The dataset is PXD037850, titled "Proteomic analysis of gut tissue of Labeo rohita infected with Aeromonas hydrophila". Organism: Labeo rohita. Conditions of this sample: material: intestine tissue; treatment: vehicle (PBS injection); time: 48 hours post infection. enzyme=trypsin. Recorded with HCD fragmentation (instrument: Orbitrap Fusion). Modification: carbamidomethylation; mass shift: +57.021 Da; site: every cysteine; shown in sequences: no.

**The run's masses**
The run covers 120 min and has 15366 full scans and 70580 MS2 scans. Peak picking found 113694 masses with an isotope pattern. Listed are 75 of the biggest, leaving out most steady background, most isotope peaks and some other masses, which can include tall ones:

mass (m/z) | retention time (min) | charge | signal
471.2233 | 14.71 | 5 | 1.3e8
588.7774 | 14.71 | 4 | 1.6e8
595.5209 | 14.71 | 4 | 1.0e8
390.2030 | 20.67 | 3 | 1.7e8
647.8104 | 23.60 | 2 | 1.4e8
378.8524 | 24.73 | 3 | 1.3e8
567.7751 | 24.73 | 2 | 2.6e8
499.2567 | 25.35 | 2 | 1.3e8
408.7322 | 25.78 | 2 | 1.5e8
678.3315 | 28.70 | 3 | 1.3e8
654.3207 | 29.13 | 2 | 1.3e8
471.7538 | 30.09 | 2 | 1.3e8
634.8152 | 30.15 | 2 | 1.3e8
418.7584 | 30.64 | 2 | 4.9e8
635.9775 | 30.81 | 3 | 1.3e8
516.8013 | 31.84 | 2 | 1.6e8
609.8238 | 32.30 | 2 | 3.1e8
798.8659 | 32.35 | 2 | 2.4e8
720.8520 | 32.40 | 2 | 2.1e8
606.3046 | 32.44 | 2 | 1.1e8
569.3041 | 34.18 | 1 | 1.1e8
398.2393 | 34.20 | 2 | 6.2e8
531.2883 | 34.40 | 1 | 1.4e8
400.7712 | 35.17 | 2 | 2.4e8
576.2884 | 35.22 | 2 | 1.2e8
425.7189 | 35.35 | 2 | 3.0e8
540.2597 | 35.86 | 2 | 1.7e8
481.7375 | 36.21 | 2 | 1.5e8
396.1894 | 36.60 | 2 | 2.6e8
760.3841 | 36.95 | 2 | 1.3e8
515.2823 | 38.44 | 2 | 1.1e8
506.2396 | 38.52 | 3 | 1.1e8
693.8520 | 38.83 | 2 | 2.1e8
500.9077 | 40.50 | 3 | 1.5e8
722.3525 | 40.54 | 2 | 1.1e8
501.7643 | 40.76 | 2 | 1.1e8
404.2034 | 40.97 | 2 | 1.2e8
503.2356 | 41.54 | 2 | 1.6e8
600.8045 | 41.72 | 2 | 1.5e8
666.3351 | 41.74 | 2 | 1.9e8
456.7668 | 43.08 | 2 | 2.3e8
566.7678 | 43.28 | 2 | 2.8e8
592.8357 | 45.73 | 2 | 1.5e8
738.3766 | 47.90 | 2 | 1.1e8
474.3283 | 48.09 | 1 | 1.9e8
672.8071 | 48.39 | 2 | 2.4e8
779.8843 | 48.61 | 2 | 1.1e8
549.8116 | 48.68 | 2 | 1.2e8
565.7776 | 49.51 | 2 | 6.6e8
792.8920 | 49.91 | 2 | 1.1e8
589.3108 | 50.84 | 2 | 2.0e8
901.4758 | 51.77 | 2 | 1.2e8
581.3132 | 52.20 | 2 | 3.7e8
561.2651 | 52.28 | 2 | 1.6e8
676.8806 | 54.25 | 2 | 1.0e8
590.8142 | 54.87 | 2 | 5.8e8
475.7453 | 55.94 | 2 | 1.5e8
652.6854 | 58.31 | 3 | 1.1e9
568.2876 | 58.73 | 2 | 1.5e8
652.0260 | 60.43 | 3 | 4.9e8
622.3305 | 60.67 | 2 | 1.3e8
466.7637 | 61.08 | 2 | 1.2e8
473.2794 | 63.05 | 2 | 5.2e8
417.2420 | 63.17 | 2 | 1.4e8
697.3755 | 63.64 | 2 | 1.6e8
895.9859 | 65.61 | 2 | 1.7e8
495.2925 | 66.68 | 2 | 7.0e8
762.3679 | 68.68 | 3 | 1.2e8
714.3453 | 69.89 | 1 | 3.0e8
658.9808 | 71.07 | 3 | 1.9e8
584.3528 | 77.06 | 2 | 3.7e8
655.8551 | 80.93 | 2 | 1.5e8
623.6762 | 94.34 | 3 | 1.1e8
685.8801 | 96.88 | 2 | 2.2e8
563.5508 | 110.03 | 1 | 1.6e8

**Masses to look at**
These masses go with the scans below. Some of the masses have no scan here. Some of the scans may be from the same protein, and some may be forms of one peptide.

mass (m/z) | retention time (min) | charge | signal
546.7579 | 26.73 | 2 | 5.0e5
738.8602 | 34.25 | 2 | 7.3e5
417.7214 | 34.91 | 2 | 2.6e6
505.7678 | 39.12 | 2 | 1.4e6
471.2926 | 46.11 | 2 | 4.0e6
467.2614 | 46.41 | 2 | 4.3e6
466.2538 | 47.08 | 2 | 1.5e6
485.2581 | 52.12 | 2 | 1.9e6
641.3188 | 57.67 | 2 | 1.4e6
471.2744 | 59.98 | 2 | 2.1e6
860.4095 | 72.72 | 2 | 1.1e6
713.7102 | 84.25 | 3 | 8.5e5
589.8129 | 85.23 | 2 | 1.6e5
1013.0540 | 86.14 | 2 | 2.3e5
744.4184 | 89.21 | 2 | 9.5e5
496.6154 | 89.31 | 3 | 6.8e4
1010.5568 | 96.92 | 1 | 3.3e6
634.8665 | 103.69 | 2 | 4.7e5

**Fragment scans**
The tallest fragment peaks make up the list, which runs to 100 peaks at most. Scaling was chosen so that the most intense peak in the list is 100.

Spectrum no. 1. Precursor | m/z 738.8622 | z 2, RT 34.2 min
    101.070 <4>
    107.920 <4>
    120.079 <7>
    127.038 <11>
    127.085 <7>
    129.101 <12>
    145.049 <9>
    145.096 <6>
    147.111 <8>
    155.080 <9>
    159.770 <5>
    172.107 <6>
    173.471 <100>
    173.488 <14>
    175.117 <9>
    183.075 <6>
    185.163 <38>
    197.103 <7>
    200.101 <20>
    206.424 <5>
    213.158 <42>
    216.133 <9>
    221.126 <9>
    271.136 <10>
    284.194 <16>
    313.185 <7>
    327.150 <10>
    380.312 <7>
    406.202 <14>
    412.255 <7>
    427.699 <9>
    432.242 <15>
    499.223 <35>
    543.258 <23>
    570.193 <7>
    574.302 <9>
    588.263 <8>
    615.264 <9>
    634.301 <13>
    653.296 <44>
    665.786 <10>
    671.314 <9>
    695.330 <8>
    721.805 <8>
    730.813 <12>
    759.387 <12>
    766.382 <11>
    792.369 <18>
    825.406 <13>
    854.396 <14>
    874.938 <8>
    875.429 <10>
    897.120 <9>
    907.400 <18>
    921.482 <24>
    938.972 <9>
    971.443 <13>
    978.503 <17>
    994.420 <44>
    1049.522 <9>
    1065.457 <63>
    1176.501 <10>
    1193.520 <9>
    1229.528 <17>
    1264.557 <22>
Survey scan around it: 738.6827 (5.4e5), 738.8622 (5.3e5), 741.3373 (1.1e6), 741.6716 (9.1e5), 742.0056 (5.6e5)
ID: VLAQASDSASDGVEK
Confidence in the match: 99%
Could also be: none
Source protein: Complement C4-like protein (ROHU_026056, A0A498MG16)
Assigned peaks:
1065.457,y11
994.420,y10
213.158,b2
185.163,a2
1264.557,y13
792.369,y8
907.400,y9
284.194,b3
432.242,y4
634.301,y6
825.406,b9-H2O
129.101,y1-H2O
1176.501,y12-NH3
271.136,int(AQA)
1193.520,y12
588.263,y12-H2O++
147.111,y1
313.185,int(LAQ)
412.255,b4
101.070,imm(Q)

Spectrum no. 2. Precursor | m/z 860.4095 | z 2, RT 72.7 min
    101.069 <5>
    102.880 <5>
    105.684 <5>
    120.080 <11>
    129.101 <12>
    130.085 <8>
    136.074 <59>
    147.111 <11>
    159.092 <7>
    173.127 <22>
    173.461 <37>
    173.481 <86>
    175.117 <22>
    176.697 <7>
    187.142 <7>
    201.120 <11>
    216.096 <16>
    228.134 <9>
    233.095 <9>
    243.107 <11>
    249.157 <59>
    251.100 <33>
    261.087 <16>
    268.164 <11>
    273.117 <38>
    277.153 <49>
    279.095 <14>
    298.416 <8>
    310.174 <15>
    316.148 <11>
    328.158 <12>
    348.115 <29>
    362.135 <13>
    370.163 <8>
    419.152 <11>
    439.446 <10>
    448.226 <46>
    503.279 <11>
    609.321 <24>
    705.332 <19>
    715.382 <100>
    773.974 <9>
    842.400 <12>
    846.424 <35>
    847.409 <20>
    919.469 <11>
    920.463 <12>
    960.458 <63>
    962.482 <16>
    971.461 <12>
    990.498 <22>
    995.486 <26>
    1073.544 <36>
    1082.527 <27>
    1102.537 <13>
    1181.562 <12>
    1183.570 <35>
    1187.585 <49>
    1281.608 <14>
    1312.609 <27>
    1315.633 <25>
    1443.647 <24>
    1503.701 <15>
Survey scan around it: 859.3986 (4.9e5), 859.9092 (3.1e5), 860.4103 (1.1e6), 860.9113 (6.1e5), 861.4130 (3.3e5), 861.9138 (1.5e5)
ID: YLMETSGSLEGLEYK
Confidence in the match: 99%
Could also be: none
Source protein: Nicotinamide phosphoribosyltransferase (ROHU_005121, A0A498NA34)
Assigned peaks:
136.074,imm(Y)
249.157,a2
277.153,b2
1183.570,y11
1312.609,y12
1082.527,y10
995.486,y9
609.321,y5
1443.647,y13
310.174,y2
1281.608,b12
362.135,int(MET)
129.101,y1-H2O
920.463,y8-H2O
147.111,y1
130.085,y1-NH3

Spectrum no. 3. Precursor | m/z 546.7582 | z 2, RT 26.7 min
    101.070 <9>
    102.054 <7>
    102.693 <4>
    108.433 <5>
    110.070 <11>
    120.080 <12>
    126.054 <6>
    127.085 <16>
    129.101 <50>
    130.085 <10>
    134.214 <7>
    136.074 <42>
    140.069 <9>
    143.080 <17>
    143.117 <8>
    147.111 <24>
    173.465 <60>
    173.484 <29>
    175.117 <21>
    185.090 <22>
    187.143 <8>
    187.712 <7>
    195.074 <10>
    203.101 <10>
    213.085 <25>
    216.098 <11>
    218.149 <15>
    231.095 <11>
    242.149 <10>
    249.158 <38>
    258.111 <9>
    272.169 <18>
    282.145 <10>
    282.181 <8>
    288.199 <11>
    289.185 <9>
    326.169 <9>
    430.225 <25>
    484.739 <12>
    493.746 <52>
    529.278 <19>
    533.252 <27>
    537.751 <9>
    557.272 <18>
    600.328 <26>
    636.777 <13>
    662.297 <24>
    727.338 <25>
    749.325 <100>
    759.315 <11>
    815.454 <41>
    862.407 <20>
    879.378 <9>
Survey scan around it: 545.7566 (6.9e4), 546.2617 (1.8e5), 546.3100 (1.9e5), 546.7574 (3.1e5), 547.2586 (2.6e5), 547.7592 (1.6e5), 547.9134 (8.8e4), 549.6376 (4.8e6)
ID: ETLSEDEAAK
Confidence in the match: 99%
Could also be: none
Source protein: Serrate RNA effector molecule homolog (H4Q32_003403, A0ABQ8MQE4)
Assigned peaks:
749.325,y7
129.101,y1-H2O
533.252,y5
213.085,b2-H2O
662.297,y6
147.111,y1
862.407,y8
218.149,y2
231.095,b2
130.085,y1-NH3
203.101,a2
326.169,b3-H2O
537.751,prec-H2O++
289.185,y3
102.054,a1

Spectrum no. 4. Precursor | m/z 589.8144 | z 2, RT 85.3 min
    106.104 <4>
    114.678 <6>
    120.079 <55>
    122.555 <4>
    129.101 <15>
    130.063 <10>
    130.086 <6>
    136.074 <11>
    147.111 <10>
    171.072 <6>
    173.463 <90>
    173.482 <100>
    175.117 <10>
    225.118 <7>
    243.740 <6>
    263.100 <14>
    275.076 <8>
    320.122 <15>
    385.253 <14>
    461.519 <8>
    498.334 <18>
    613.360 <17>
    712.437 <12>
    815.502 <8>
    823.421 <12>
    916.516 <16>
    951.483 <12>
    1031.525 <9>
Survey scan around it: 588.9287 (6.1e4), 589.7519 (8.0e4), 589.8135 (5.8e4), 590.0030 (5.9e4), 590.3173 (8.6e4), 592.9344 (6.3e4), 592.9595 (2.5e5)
ID: FDGFVDLPLR
Confidence in the match: 99%
Could also be: none
Source protein: Uncharacterized protein (H4Q32_011777, A0ABQ8MKQ3)
Assigned peaks:
120.079,imm(F)
498.334,y4
613.360,y5
916.516,y8
320.122,b3
385.253,y3
263.100,b2
712.437,y6
175.117,y1

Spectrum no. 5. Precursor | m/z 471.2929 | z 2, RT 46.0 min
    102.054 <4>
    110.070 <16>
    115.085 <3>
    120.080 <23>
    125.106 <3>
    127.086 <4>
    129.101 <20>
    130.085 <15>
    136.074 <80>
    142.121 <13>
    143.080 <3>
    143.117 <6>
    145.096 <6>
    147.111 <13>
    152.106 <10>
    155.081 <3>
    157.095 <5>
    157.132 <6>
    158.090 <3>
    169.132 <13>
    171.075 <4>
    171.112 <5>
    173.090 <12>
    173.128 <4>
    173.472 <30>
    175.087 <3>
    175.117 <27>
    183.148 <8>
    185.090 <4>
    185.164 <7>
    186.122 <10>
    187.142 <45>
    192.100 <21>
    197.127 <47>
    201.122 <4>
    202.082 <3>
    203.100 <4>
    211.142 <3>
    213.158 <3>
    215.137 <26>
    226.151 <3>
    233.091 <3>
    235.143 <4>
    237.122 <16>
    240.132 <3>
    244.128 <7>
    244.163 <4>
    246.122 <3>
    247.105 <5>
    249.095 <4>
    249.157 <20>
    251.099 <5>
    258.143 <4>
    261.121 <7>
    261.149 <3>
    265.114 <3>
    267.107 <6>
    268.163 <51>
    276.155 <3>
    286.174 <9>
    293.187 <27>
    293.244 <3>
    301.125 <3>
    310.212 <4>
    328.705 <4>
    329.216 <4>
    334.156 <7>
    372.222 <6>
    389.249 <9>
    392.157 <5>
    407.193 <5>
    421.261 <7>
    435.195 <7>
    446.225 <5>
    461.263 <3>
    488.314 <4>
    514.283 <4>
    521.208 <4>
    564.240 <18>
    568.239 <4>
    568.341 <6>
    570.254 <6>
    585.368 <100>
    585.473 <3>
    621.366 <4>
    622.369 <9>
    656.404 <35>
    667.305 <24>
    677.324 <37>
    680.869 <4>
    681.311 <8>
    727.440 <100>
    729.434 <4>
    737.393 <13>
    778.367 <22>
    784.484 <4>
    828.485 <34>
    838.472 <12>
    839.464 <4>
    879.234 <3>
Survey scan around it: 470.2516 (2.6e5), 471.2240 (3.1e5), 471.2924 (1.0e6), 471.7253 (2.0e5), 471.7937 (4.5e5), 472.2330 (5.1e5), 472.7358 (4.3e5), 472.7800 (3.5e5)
ID: LTAAPVLTR
Confidence in the match: 99%
Could also be: none
Source protein: 5-beta-cholestane-3-alpha,7-alpha-diol 12-alpha-hydroxylase-like protein (ROHU_019733, A0A498N7Q3)
Assigned peaks:
585.368,y5
727.440,y7
268.163,b3-H2O
197.127,b2-H2O
187.142,a2
656.404,y6
828.485,y8
175.117,y1
293.187,y5++
215.137,b2
173.090,int(TA)
389.249,y3
286.174,b3
244.128,int(TAA)
185.164,int(VL-CO)
145.096,int(TA-CO)
568.341,y5-NH3
372.222,y3-NH3
488.314,y4
310.212,int(PVL)
328.705,y6++
158.090,y1-NH3
155.081,int(TA-H2O)
213.158,int(VL)
240.132,int(AAP)
143.080,int(AA)
115.085,int(AA-CO)
Probable second peptide in the scan: YTLEMER (2+, m/z 471.22): b2 265.114, y3 435.195, y4 564.240, y5 677.324, y6 778.367

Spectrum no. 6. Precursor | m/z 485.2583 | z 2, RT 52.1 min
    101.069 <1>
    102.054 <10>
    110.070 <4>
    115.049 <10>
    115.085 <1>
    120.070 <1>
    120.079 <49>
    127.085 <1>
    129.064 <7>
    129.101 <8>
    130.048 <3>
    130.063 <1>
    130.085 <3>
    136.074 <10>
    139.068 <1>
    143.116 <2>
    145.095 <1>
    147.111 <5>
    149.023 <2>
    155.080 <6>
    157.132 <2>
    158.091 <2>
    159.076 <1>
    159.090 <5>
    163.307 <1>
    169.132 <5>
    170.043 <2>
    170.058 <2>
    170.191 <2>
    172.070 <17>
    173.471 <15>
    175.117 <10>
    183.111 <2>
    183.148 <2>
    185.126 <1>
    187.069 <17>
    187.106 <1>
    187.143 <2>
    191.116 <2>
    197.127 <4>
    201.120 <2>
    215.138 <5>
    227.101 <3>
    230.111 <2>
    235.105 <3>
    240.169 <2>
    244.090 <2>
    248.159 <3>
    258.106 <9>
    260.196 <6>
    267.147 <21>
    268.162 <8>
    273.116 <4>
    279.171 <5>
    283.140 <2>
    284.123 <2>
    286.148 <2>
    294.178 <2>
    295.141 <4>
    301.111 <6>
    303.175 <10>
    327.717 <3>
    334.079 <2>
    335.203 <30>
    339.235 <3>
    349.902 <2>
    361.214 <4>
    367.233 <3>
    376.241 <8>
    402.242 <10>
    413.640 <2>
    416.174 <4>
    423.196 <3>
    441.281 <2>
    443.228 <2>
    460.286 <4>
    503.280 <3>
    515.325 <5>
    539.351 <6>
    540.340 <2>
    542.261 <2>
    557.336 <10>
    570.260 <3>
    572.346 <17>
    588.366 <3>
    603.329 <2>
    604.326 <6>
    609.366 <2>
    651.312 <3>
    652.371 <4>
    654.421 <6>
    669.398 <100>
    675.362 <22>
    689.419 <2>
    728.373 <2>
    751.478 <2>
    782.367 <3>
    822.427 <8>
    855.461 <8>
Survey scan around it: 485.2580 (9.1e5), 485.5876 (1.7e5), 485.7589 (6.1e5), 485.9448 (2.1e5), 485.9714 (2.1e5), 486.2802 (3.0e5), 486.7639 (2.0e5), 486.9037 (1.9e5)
ID: FFATNELK
Confidence in the match: 85%
Could also be: none
Source protein: 5-beta-cholestane-3-alpha,7-alpha-diol 12-alpha-hydroxylase-like protein (ROHU_019733, A0A498N7Q3)
Assigned peaks:
120.079,imm(F)
675.362,y6
267.147,a2
102.054,imm(E)
822.427,y7
129.101,y1-H2O
260.196,y2
604.326,y5
147.111,y1
416.174,int(ATNE)
295.141,b2
130.085,y1-NH3
503.280,y4
Probable second peptide in the scan: LGHDFPETPVSVR (3+, m/z 485.25): y1 175.117, y3 361.214, b4 423.196, y4 460.286, y5 557.336, b5 570.260

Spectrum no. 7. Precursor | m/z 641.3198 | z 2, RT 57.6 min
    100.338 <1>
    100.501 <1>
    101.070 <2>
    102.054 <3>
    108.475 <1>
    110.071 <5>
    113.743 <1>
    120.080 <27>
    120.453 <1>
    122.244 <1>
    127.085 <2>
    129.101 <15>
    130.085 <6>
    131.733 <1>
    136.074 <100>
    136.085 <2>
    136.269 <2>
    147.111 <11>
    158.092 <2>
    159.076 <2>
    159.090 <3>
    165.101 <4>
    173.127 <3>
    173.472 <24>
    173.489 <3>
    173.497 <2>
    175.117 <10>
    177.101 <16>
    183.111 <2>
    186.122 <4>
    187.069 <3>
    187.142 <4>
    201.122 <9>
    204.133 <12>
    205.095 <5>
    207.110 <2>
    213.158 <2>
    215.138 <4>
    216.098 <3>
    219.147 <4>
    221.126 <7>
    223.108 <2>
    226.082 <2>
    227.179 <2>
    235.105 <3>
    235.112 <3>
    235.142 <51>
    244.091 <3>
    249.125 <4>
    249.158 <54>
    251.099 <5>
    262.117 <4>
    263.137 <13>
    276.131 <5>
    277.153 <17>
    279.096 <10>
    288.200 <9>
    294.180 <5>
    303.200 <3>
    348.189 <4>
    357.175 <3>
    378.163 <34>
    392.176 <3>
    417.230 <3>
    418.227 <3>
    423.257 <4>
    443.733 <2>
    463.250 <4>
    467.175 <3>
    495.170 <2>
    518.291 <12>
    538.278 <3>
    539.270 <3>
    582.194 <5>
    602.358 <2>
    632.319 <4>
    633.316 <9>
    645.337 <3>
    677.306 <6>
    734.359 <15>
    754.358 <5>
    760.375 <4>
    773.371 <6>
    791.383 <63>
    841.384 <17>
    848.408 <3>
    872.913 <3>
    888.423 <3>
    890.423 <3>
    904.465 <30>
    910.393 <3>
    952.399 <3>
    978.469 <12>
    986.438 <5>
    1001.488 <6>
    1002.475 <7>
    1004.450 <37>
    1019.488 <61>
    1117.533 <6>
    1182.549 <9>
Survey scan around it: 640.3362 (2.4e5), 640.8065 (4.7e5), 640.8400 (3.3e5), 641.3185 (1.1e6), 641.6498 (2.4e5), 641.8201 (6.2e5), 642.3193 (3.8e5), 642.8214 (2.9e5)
ID: VYDLGTDTELR
Confidence in the match: 99%
Could also be: none
Source protein: Complement C4-like protein (ROHU_026056, A0A498MG16)
Assigned peaks:
136.074,imm(Y)
791.383,y7
1019.488,y9
235.142,a2
378.163,b3
904.465,y8
734.359,y6
263.137,b2
518.291,y4
175.117,y1
279.096,int(YD)
633.316,y5
288.200,y2
1182.549,y10
1001.488,y9-H2O
773.371,y7-H2O
251.099,int(YD-CO)
392.176,int(YDL)
102.054,imm(E)
443.733,y8-H2O++
159.076,int(GT)
158.092,y1-NH3

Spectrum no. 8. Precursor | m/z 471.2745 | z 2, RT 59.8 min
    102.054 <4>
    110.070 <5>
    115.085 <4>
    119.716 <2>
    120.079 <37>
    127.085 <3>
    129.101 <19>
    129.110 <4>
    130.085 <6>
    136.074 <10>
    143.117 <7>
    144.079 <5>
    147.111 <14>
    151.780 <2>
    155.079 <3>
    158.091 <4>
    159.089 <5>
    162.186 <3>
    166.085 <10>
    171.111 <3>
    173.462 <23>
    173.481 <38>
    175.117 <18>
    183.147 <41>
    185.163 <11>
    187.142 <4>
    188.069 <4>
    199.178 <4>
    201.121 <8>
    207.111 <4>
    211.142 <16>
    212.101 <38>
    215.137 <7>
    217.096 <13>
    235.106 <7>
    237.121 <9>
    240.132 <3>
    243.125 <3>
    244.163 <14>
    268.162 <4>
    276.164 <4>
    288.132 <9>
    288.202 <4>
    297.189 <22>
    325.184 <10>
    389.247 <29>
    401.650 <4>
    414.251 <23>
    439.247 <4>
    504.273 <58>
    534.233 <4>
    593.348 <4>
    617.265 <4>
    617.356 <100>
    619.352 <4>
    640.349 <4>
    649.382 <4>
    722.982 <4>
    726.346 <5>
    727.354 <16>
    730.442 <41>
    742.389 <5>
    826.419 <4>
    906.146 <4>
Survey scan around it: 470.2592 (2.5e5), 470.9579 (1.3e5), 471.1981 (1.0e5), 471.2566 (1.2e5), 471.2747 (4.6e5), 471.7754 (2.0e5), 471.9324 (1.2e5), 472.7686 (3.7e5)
ID: GGPLIDLTR
Confidence in the match: 99%
Could also be: none
Source protein: 5-beta-cholestane-3-alpha,7-alpha-diol 12-alpha-hydroxylase-like protein (ROHU_019733, A0A498N7Q3)
Assigned peaks:
617.356,y5
504.273,y4
183.147,int(PL-CO)
730.442,y6
212.101,b3
389.247,y3
414.251,y7++
297.189,a4
175.117,y1
211.142,int(PL)
325.184,b4
215.137,int(LT)
187.142,int(LT-CO)
268.162,int(GPL)
276.164,y2
158.091,y1-NH3
155.079,int(GP)
127.085,int(GP-CO)

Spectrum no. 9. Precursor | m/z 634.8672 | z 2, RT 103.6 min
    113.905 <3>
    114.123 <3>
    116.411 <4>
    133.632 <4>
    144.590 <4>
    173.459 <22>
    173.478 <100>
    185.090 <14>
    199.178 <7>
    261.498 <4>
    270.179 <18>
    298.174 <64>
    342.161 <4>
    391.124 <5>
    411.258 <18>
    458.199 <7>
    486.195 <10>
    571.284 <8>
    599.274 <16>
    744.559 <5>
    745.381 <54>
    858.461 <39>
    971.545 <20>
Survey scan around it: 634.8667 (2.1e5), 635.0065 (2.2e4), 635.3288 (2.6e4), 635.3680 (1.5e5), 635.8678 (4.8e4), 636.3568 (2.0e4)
ID: [Acetyl]-AALILPSDWIK
Confidence in the match: 90%
Could also be: none
Source protein: THO complex subunit 2 isoform X2 (ROHU_036650, A0A498N4Z9)
Assigned peaks:
298.174,b3
745.381,y6
858.461,y7
971.545,y8
270.179,a3
411.258,b4
599.274,int(PSDWI)
185.090,b2
486.195,int(PSDW)

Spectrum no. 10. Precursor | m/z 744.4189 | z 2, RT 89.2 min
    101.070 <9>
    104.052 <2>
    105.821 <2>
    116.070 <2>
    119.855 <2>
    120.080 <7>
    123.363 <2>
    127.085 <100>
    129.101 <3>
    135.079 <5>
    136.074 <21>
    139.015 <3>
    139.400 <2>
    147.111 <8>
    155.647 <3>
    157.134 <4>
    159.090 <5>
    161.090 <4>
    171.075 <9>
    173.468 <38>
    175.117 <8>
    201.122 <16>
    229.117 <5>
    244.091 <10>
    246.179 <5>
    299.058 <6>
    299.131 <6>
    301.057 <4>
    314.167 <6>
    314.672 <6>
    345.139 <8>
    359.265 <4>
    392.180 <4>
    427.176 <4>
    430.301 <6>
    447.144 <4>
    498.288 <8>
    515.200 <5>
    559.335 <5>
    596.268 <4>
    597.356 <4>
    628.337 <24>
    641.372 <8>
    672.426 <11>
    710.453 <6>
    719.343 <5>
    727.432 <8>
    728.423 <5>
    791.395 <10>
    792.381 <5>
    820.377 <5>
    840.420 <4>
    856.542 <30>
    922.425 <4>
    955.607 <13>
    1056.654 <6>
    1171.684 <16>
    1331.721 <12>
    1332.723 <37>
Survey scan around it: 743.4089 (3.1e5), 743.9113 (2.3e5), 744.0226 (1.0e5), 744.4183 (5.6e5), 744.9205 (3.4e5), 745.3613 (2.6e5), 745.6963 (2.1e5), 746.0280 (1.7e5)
ID: STQDTVIALEALVK
Confidence in the match: 99%
Could also be: none
Source protein: Complement C4-like protein (ROHU_026056, A0A498MG16)
Assigned peaks:
856.542,y8
1171.684,y11
955.607,y9
672.426,y6
171.075,b2-H2O
101.070,imm(Q)
641.372,y12-H2O++
345.139,int(TQD)
147.111,y1
1056.654,y10
299.131,b3-H2O
430.301,y4
314.167,int(ALE)
246.179,y2
559.335,y5
515.200,b5-H2O
161.090,a2
359.265,y3
129.101,y1-H2O

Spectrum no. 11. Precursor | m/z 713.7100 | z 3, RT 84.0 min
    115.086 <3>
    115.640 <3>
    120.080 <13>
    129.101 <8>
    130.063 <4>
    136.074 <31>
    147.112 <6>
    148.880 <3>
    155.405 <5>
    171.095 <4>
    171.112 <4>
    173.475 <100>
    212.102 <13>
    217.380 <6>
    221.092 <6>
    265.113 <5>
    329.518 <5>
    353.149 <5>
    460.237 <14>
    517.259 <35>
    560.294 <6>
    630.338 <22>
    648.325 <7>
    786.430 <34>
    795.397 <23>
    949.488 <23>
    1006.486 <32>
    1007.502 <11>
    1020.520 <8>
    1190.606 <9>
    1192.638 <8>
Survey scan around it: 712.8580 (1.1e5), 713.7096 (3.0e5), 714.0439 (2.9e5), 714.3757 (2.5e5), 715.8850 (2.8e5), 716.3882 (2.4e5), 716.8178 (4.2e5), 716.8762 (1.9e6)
ID: KYDQLFPNLAYGVLGPSEK
Confidence in the match: 99%
Could also be: none
Source protein: 5-beta-cholestane-3-alpha,7-alpha-diol 12-alpha-hydroxylase-like protein (ROHU_019733, A0A498N7Q3)
Assigned peaks:
517.259,y5
786.430,y8
1006.486,b8
136.074,imm(Y)
949.488,y9
795.397,b6
630.338,y6
460.237,y4
212.102,int(PN)
120.080,imm(F)
1190.606,b10
1020.520,y10
129.101,y1-H2O
648.325,b5
221.092,int(YG)
560.294,b9++
147.112,y1
171.112,int(LG)

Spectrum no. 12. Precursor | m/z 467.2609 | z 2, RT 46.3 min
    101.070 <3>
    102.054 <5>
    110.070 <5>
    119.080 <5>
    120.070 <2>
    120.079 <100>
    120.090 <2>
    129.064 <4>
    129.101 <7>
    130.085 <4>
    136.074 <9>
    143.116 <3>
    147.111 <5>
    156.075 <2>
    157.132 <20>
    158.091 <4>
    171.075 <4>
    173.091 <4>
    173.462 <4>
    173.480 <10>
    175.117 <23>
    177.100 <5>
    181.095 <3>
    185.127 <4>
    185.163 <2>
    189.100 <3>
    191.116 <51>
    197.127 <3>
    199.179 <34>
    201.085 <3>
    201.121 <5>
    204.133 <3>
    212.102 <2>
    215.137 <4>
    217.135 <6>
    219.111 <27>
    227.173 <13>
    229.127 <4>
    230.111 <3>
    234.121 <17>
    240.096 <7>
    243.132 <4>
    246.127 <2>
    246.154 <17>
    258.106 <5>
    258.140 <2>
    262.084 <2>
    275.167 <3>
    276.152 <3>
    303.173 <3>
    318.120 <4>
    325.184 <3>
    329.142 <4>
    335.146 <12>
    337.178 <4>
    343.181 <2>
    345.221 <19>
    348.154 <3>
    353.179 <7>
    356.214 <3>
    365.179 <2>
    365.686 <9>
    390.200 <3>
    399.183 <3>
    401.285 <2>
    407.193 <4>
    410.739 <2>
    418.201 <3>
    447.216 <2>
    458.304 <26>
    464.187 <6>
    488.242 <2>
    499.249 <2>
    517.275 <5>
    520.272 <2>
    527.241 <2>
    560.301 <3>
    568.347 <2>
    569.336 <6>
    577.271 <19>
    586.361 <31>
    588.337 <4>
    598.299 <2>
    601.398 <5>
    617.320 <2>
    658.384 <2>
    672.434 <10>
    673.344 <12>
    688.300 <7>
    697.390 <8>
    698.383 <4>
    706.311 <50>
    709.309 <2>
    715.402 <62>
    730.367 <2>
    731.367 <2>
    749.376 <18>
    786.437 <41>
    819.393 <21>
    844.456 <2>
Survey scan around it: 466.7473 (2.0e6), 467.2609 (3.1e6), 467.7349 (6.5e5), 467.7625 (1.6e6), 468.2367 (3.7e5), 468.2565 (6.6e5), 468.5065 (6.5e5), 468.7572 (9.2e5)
ID: FAEQLVAR
Confidence in the match: 99%
Could also be: none
Source protein: 5-beta-cholestane-3-alpha,7-alpha-diol 12-alpha-hydroxylase-like protein (ROHU_019733, A0A498N7Q3)
Assigned peaks:
120.079,imm(F)
715.402,y6
191.116,a2
786.437,y7
586.361,y5
219.111,b2
458.304,y4
175.117,y1
345.221,y3
246.154,y2
697.390,y6-H2O
240.096,int(EQ-H2O)
569.336,y5-NH3
258.106,int(EQ)
102.054,imm(E)
698.383,y6-NH3
229.127,y2-NH3
158.091,y1-NH3
329.142,int(AEQ)
173.091,int(AE-CO)
101.070,imm(Q)
201.085,int(AE)
230.111,int(EQ-CO)
348.154,b3

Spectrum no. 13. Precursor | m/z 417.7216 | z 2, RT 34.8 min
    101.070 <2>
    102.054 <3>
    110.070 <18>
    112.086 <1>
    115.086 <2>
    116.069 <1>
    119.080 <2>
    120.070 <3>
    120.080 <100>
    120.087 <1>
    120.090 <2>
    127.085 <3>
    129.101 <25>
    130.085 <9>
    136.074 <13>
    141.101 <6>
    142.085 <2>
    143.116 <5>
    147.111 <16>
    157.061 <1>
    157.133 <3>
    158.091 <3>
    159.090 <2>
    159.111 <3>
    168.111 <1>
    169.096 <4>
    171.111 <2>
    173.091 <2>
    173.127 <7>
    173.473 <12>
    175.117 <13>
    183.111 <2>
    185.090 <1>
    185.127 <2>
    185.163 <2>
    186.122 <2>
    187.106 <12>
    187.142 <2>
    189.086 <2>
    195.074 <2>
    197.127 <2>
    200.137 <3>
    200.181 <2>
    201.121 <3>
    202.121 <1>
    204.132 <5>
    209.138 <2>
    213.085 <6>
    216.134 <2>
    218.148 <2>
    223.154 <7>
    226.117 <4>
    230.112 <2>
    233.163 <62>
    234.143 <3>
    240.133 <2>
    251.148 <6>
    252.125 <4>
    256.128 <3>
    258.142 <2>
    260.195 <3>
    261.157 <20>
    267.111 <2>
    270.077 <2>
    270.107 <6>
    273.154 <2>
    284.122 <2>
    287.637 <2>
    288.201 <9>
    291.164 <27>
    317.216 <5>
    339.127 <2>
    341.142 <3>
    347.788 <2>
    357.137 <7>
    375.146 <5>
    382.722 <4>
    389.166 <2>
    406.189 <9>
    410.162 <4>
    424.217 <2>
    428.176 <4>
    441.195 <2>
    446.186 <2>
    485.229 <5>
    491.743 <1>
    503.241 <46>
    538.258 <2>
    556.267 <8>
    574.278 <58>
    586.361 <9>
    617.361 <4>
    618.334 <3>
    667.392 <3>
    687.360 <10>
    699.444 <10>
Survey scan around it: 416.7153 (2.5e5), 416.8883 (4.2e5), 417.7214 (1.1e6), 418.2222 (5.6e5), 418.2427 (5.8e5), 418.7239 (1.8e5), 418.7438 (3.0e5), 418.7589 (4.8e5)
ID: FLAPDGSK
Confidence in the match: 99%
Could also be: none
Source protein: 5-beta-cholestane-3-alpha,7-alpha-diol 12-alpha-hydroxylase-like protein (ROHU_019733, A0A498N7Q3)
Assigned peaks:
120.080,imm(F)
233.163,a2
574.278,y6
503.241,y5
291.164,y3
129.101,y1-H2O
261.157,b2
147.111,y1
687.360,y7
130.085,y1-NH3
406.189,y4
556.267,y6-H2O
357.137,int(PDGS)
213.085,int(PD)
141.101,int(AP-CO)
270.107,int(PDG)
485.229,y5-H2O
252.125,y5++
169.096,int(AP)
234.143,y2
157.133,int(LA-CO)
341.142,int(APDG)
273.154,y3-H2O
389.166,y4-NH3
216.134,y2-H2O
284.122,int(APD)
185.127,int(LA)
185.090,int(PD-CO)

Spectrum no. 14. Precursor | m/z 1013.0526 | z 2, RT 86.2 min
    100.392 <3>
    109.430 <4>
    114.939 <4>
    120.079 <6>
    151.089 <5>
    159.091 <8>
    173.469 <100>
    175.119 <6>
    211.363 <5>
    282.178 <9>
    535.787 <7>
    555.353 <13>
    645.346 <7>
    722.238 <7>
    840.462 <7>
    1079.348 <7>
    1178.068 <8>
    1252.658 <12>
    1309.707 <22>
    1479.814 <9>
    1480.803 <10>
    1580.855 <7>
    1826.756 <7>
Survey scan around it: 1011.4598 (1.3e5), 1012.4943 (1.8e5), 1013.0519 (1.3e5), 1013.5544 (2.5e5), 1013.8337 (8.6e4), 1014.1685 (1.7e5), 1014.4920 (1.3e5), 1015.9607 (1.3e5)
ID: APLYTGIGPVDESGIPVAIR
Confidence in the match: 90%
Could also be: none
Source protein: Sorbin and SH3 domain-containing protein 2 (H4Q32_020789, A0ABQ8M1J5)
Assigned peaks:
1309.707,y13
555.353,y5
282.178,b3
1479.814,y15
1580.855,y16
175.119,y1
151.089,b2-H2O

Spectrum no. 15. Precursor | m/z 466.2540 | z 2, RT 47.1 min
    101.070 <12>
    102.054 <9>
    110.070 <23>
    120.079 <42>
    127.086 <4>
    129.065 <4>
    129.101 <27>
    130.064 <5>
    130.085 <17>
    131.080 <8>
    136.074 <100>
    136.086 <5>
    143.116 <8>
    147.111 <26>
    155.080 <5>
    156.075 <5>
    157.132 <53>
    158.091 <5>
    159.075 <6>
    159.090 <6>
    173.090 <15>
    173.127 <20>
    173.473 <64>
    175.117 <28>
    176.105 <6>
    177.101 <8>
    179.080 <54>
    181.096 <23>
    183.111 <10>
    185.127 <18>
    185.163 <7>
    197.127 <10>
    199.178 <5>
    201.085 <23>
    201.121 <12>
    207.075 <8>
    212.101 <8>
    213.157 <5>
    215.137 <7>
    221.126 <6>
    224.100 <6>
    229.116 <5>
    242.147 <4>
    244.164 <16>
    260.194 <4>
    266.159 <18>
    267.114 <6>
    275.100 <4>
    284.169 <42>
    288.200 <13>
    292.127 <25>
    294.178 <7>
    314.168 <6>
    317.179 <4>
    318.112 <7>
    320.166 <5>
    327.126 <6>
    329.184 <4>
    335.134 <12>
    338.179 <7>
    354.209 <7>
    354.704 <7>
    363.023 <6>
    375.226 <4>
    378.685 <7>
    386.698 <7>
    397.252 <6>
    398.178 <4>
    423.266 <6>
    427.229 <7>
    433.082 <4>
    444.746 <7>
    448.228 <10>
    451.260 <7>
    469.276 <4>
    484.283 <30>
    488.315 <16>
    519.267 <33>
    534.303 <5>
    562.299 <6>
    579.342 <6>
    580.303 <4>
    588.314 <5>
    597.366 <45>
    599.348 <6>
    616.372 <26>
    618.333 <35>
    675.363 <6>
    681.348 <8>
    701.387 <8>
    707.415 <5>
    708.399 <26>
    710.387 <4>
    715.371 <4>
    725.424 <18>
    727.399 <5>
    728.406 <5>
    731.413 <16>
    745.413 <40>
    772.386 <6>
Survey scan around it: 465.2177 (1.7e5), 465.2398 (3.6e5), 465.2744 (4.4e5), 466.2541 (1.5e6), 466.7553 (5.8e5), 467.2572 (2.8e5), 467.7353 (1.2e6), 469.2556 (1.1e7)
ID: AEIVALCR
Confidence in the match: 99%
Could also be: none
Source protein: Serrate RNA effector molecule homolog (H4Q32_003403, A0ABQ8MQE4)
Assigned peaks:
618.333,y5
519.267,y4
175.117,y1
201.085,b2
731.413,y6
173.090,a2
448.228,y3
102.054,imm(E)
314.168,b3
579.342,b6-H2O
158.091,y1-NH3

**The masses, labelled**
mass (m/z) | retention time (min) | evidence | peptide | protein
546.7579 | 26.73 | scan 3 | ETLSEDEAAK | Serrate RNA effector molecule homolog (A0ABQ8MQE4)
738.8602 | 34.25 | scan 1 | VLAQASDSASDGVEK | Complement C4-like protein (A0A498MG16)
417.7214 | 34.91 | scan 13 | FLAPDGSK | 5-beta-cholestane-3-alpha,7-alpha-diol 12-alpha-hydroxylase-like protein (A0A498N7Q3)
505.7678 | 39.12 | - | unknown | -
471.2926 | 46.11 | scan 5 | LTAAPVLTR | 5-beta-cholestane-3-alpha,7-alpha-diol 12-alpha-hydroxylase-like protein (A0A498N7Q3)
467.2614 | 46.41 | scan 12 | FAEQLVAR | 5-beta-cholestane-3-alpha,7-alpha-diol 12-alpha-hydroxylase-like protein (A0A498N7Q3)
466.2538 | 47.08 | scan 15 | AEIVALCR | Serrate RNA effector molecule homolog (A0ABQ8MQE4)
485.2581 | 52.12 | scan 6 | FFATNELK | 5-beta-cholestane-3-alpha,7-alpha-diol 12-alpha-hydroxylase-like protein (A0A498N7Q3)
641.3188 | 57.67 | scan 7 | VYDLGTDTELR | Complement C4-like protein (A0A498MG16)
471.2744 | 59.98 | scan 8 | GGPLIDLTR | 5-beta-cholestane-3-alpha,7-alpha-diol 12-alpha-hydroxylase-like protein (A0A498N7Q3)
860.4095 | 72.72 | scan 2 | YLMETSGSLEGLEYK | Nicotinamide phosphoribosyltransferase (A0A498NA34)
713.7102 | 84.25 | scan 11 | KYDQLFPNLAYGVLGPSEK | 5-beta-cholestane-3-alpha,7-alpha-diol 12-alpha-hydroxylase-like protein (A0A498N7Q3)
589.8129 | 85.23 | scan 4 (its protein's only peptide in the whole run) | FDGFVDLPLR | Uncharacterized protein (A0ABQ8MKQ3) (rests on one peptide)
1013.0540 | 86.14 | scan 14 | APLYTGIGPVDESGIPVAIR | Sorbin and SH3 domain-containing protein 2 (A0ABQ8M1J5)
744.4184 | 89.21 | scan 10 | STQDTVIALEALVK | Complement C4-like protein (A0A498MG16)
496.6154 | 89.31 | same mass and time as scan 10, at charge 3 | STQDTVIALEALVK | Complement C4-like protein (A0A498MG16)
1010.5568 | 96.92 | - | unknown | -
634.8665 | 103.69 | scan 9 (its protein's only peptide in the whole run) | [Acetyl]-AALILPSDWIK | THO complex subunit 2 isoform X2 (A0A498N4Z9) (rests on one peptide)

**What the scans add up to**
- Scans 1, 7 and 10: 3 peptides of Complement C4-like protein (ROHU_026056, A0A498MG16). These scans cover residues 832-846, 1056-1066 and 1182-1195 of its 1614 residues.
- Scans 3 and 15: 2 peptides of Serrate RNA effector molecule homolog (H4Q32_003403, A0ABQ8MQE4). These scans cover residues 460-467 and 699-708 of its 887 residues.
- Scans 5, 6, 8, 11, 12 and 13: 6 peptides of 5-beta-cholestane-3-alpha,7-alpha-diol 12-alpha-hydroxylase-like protein (ROHU_019733, A0A498N7Q3). These scans cover residues 180-187, 294-312, 412-420, 439-447, 497-504 and 533-540 of its 588 residues.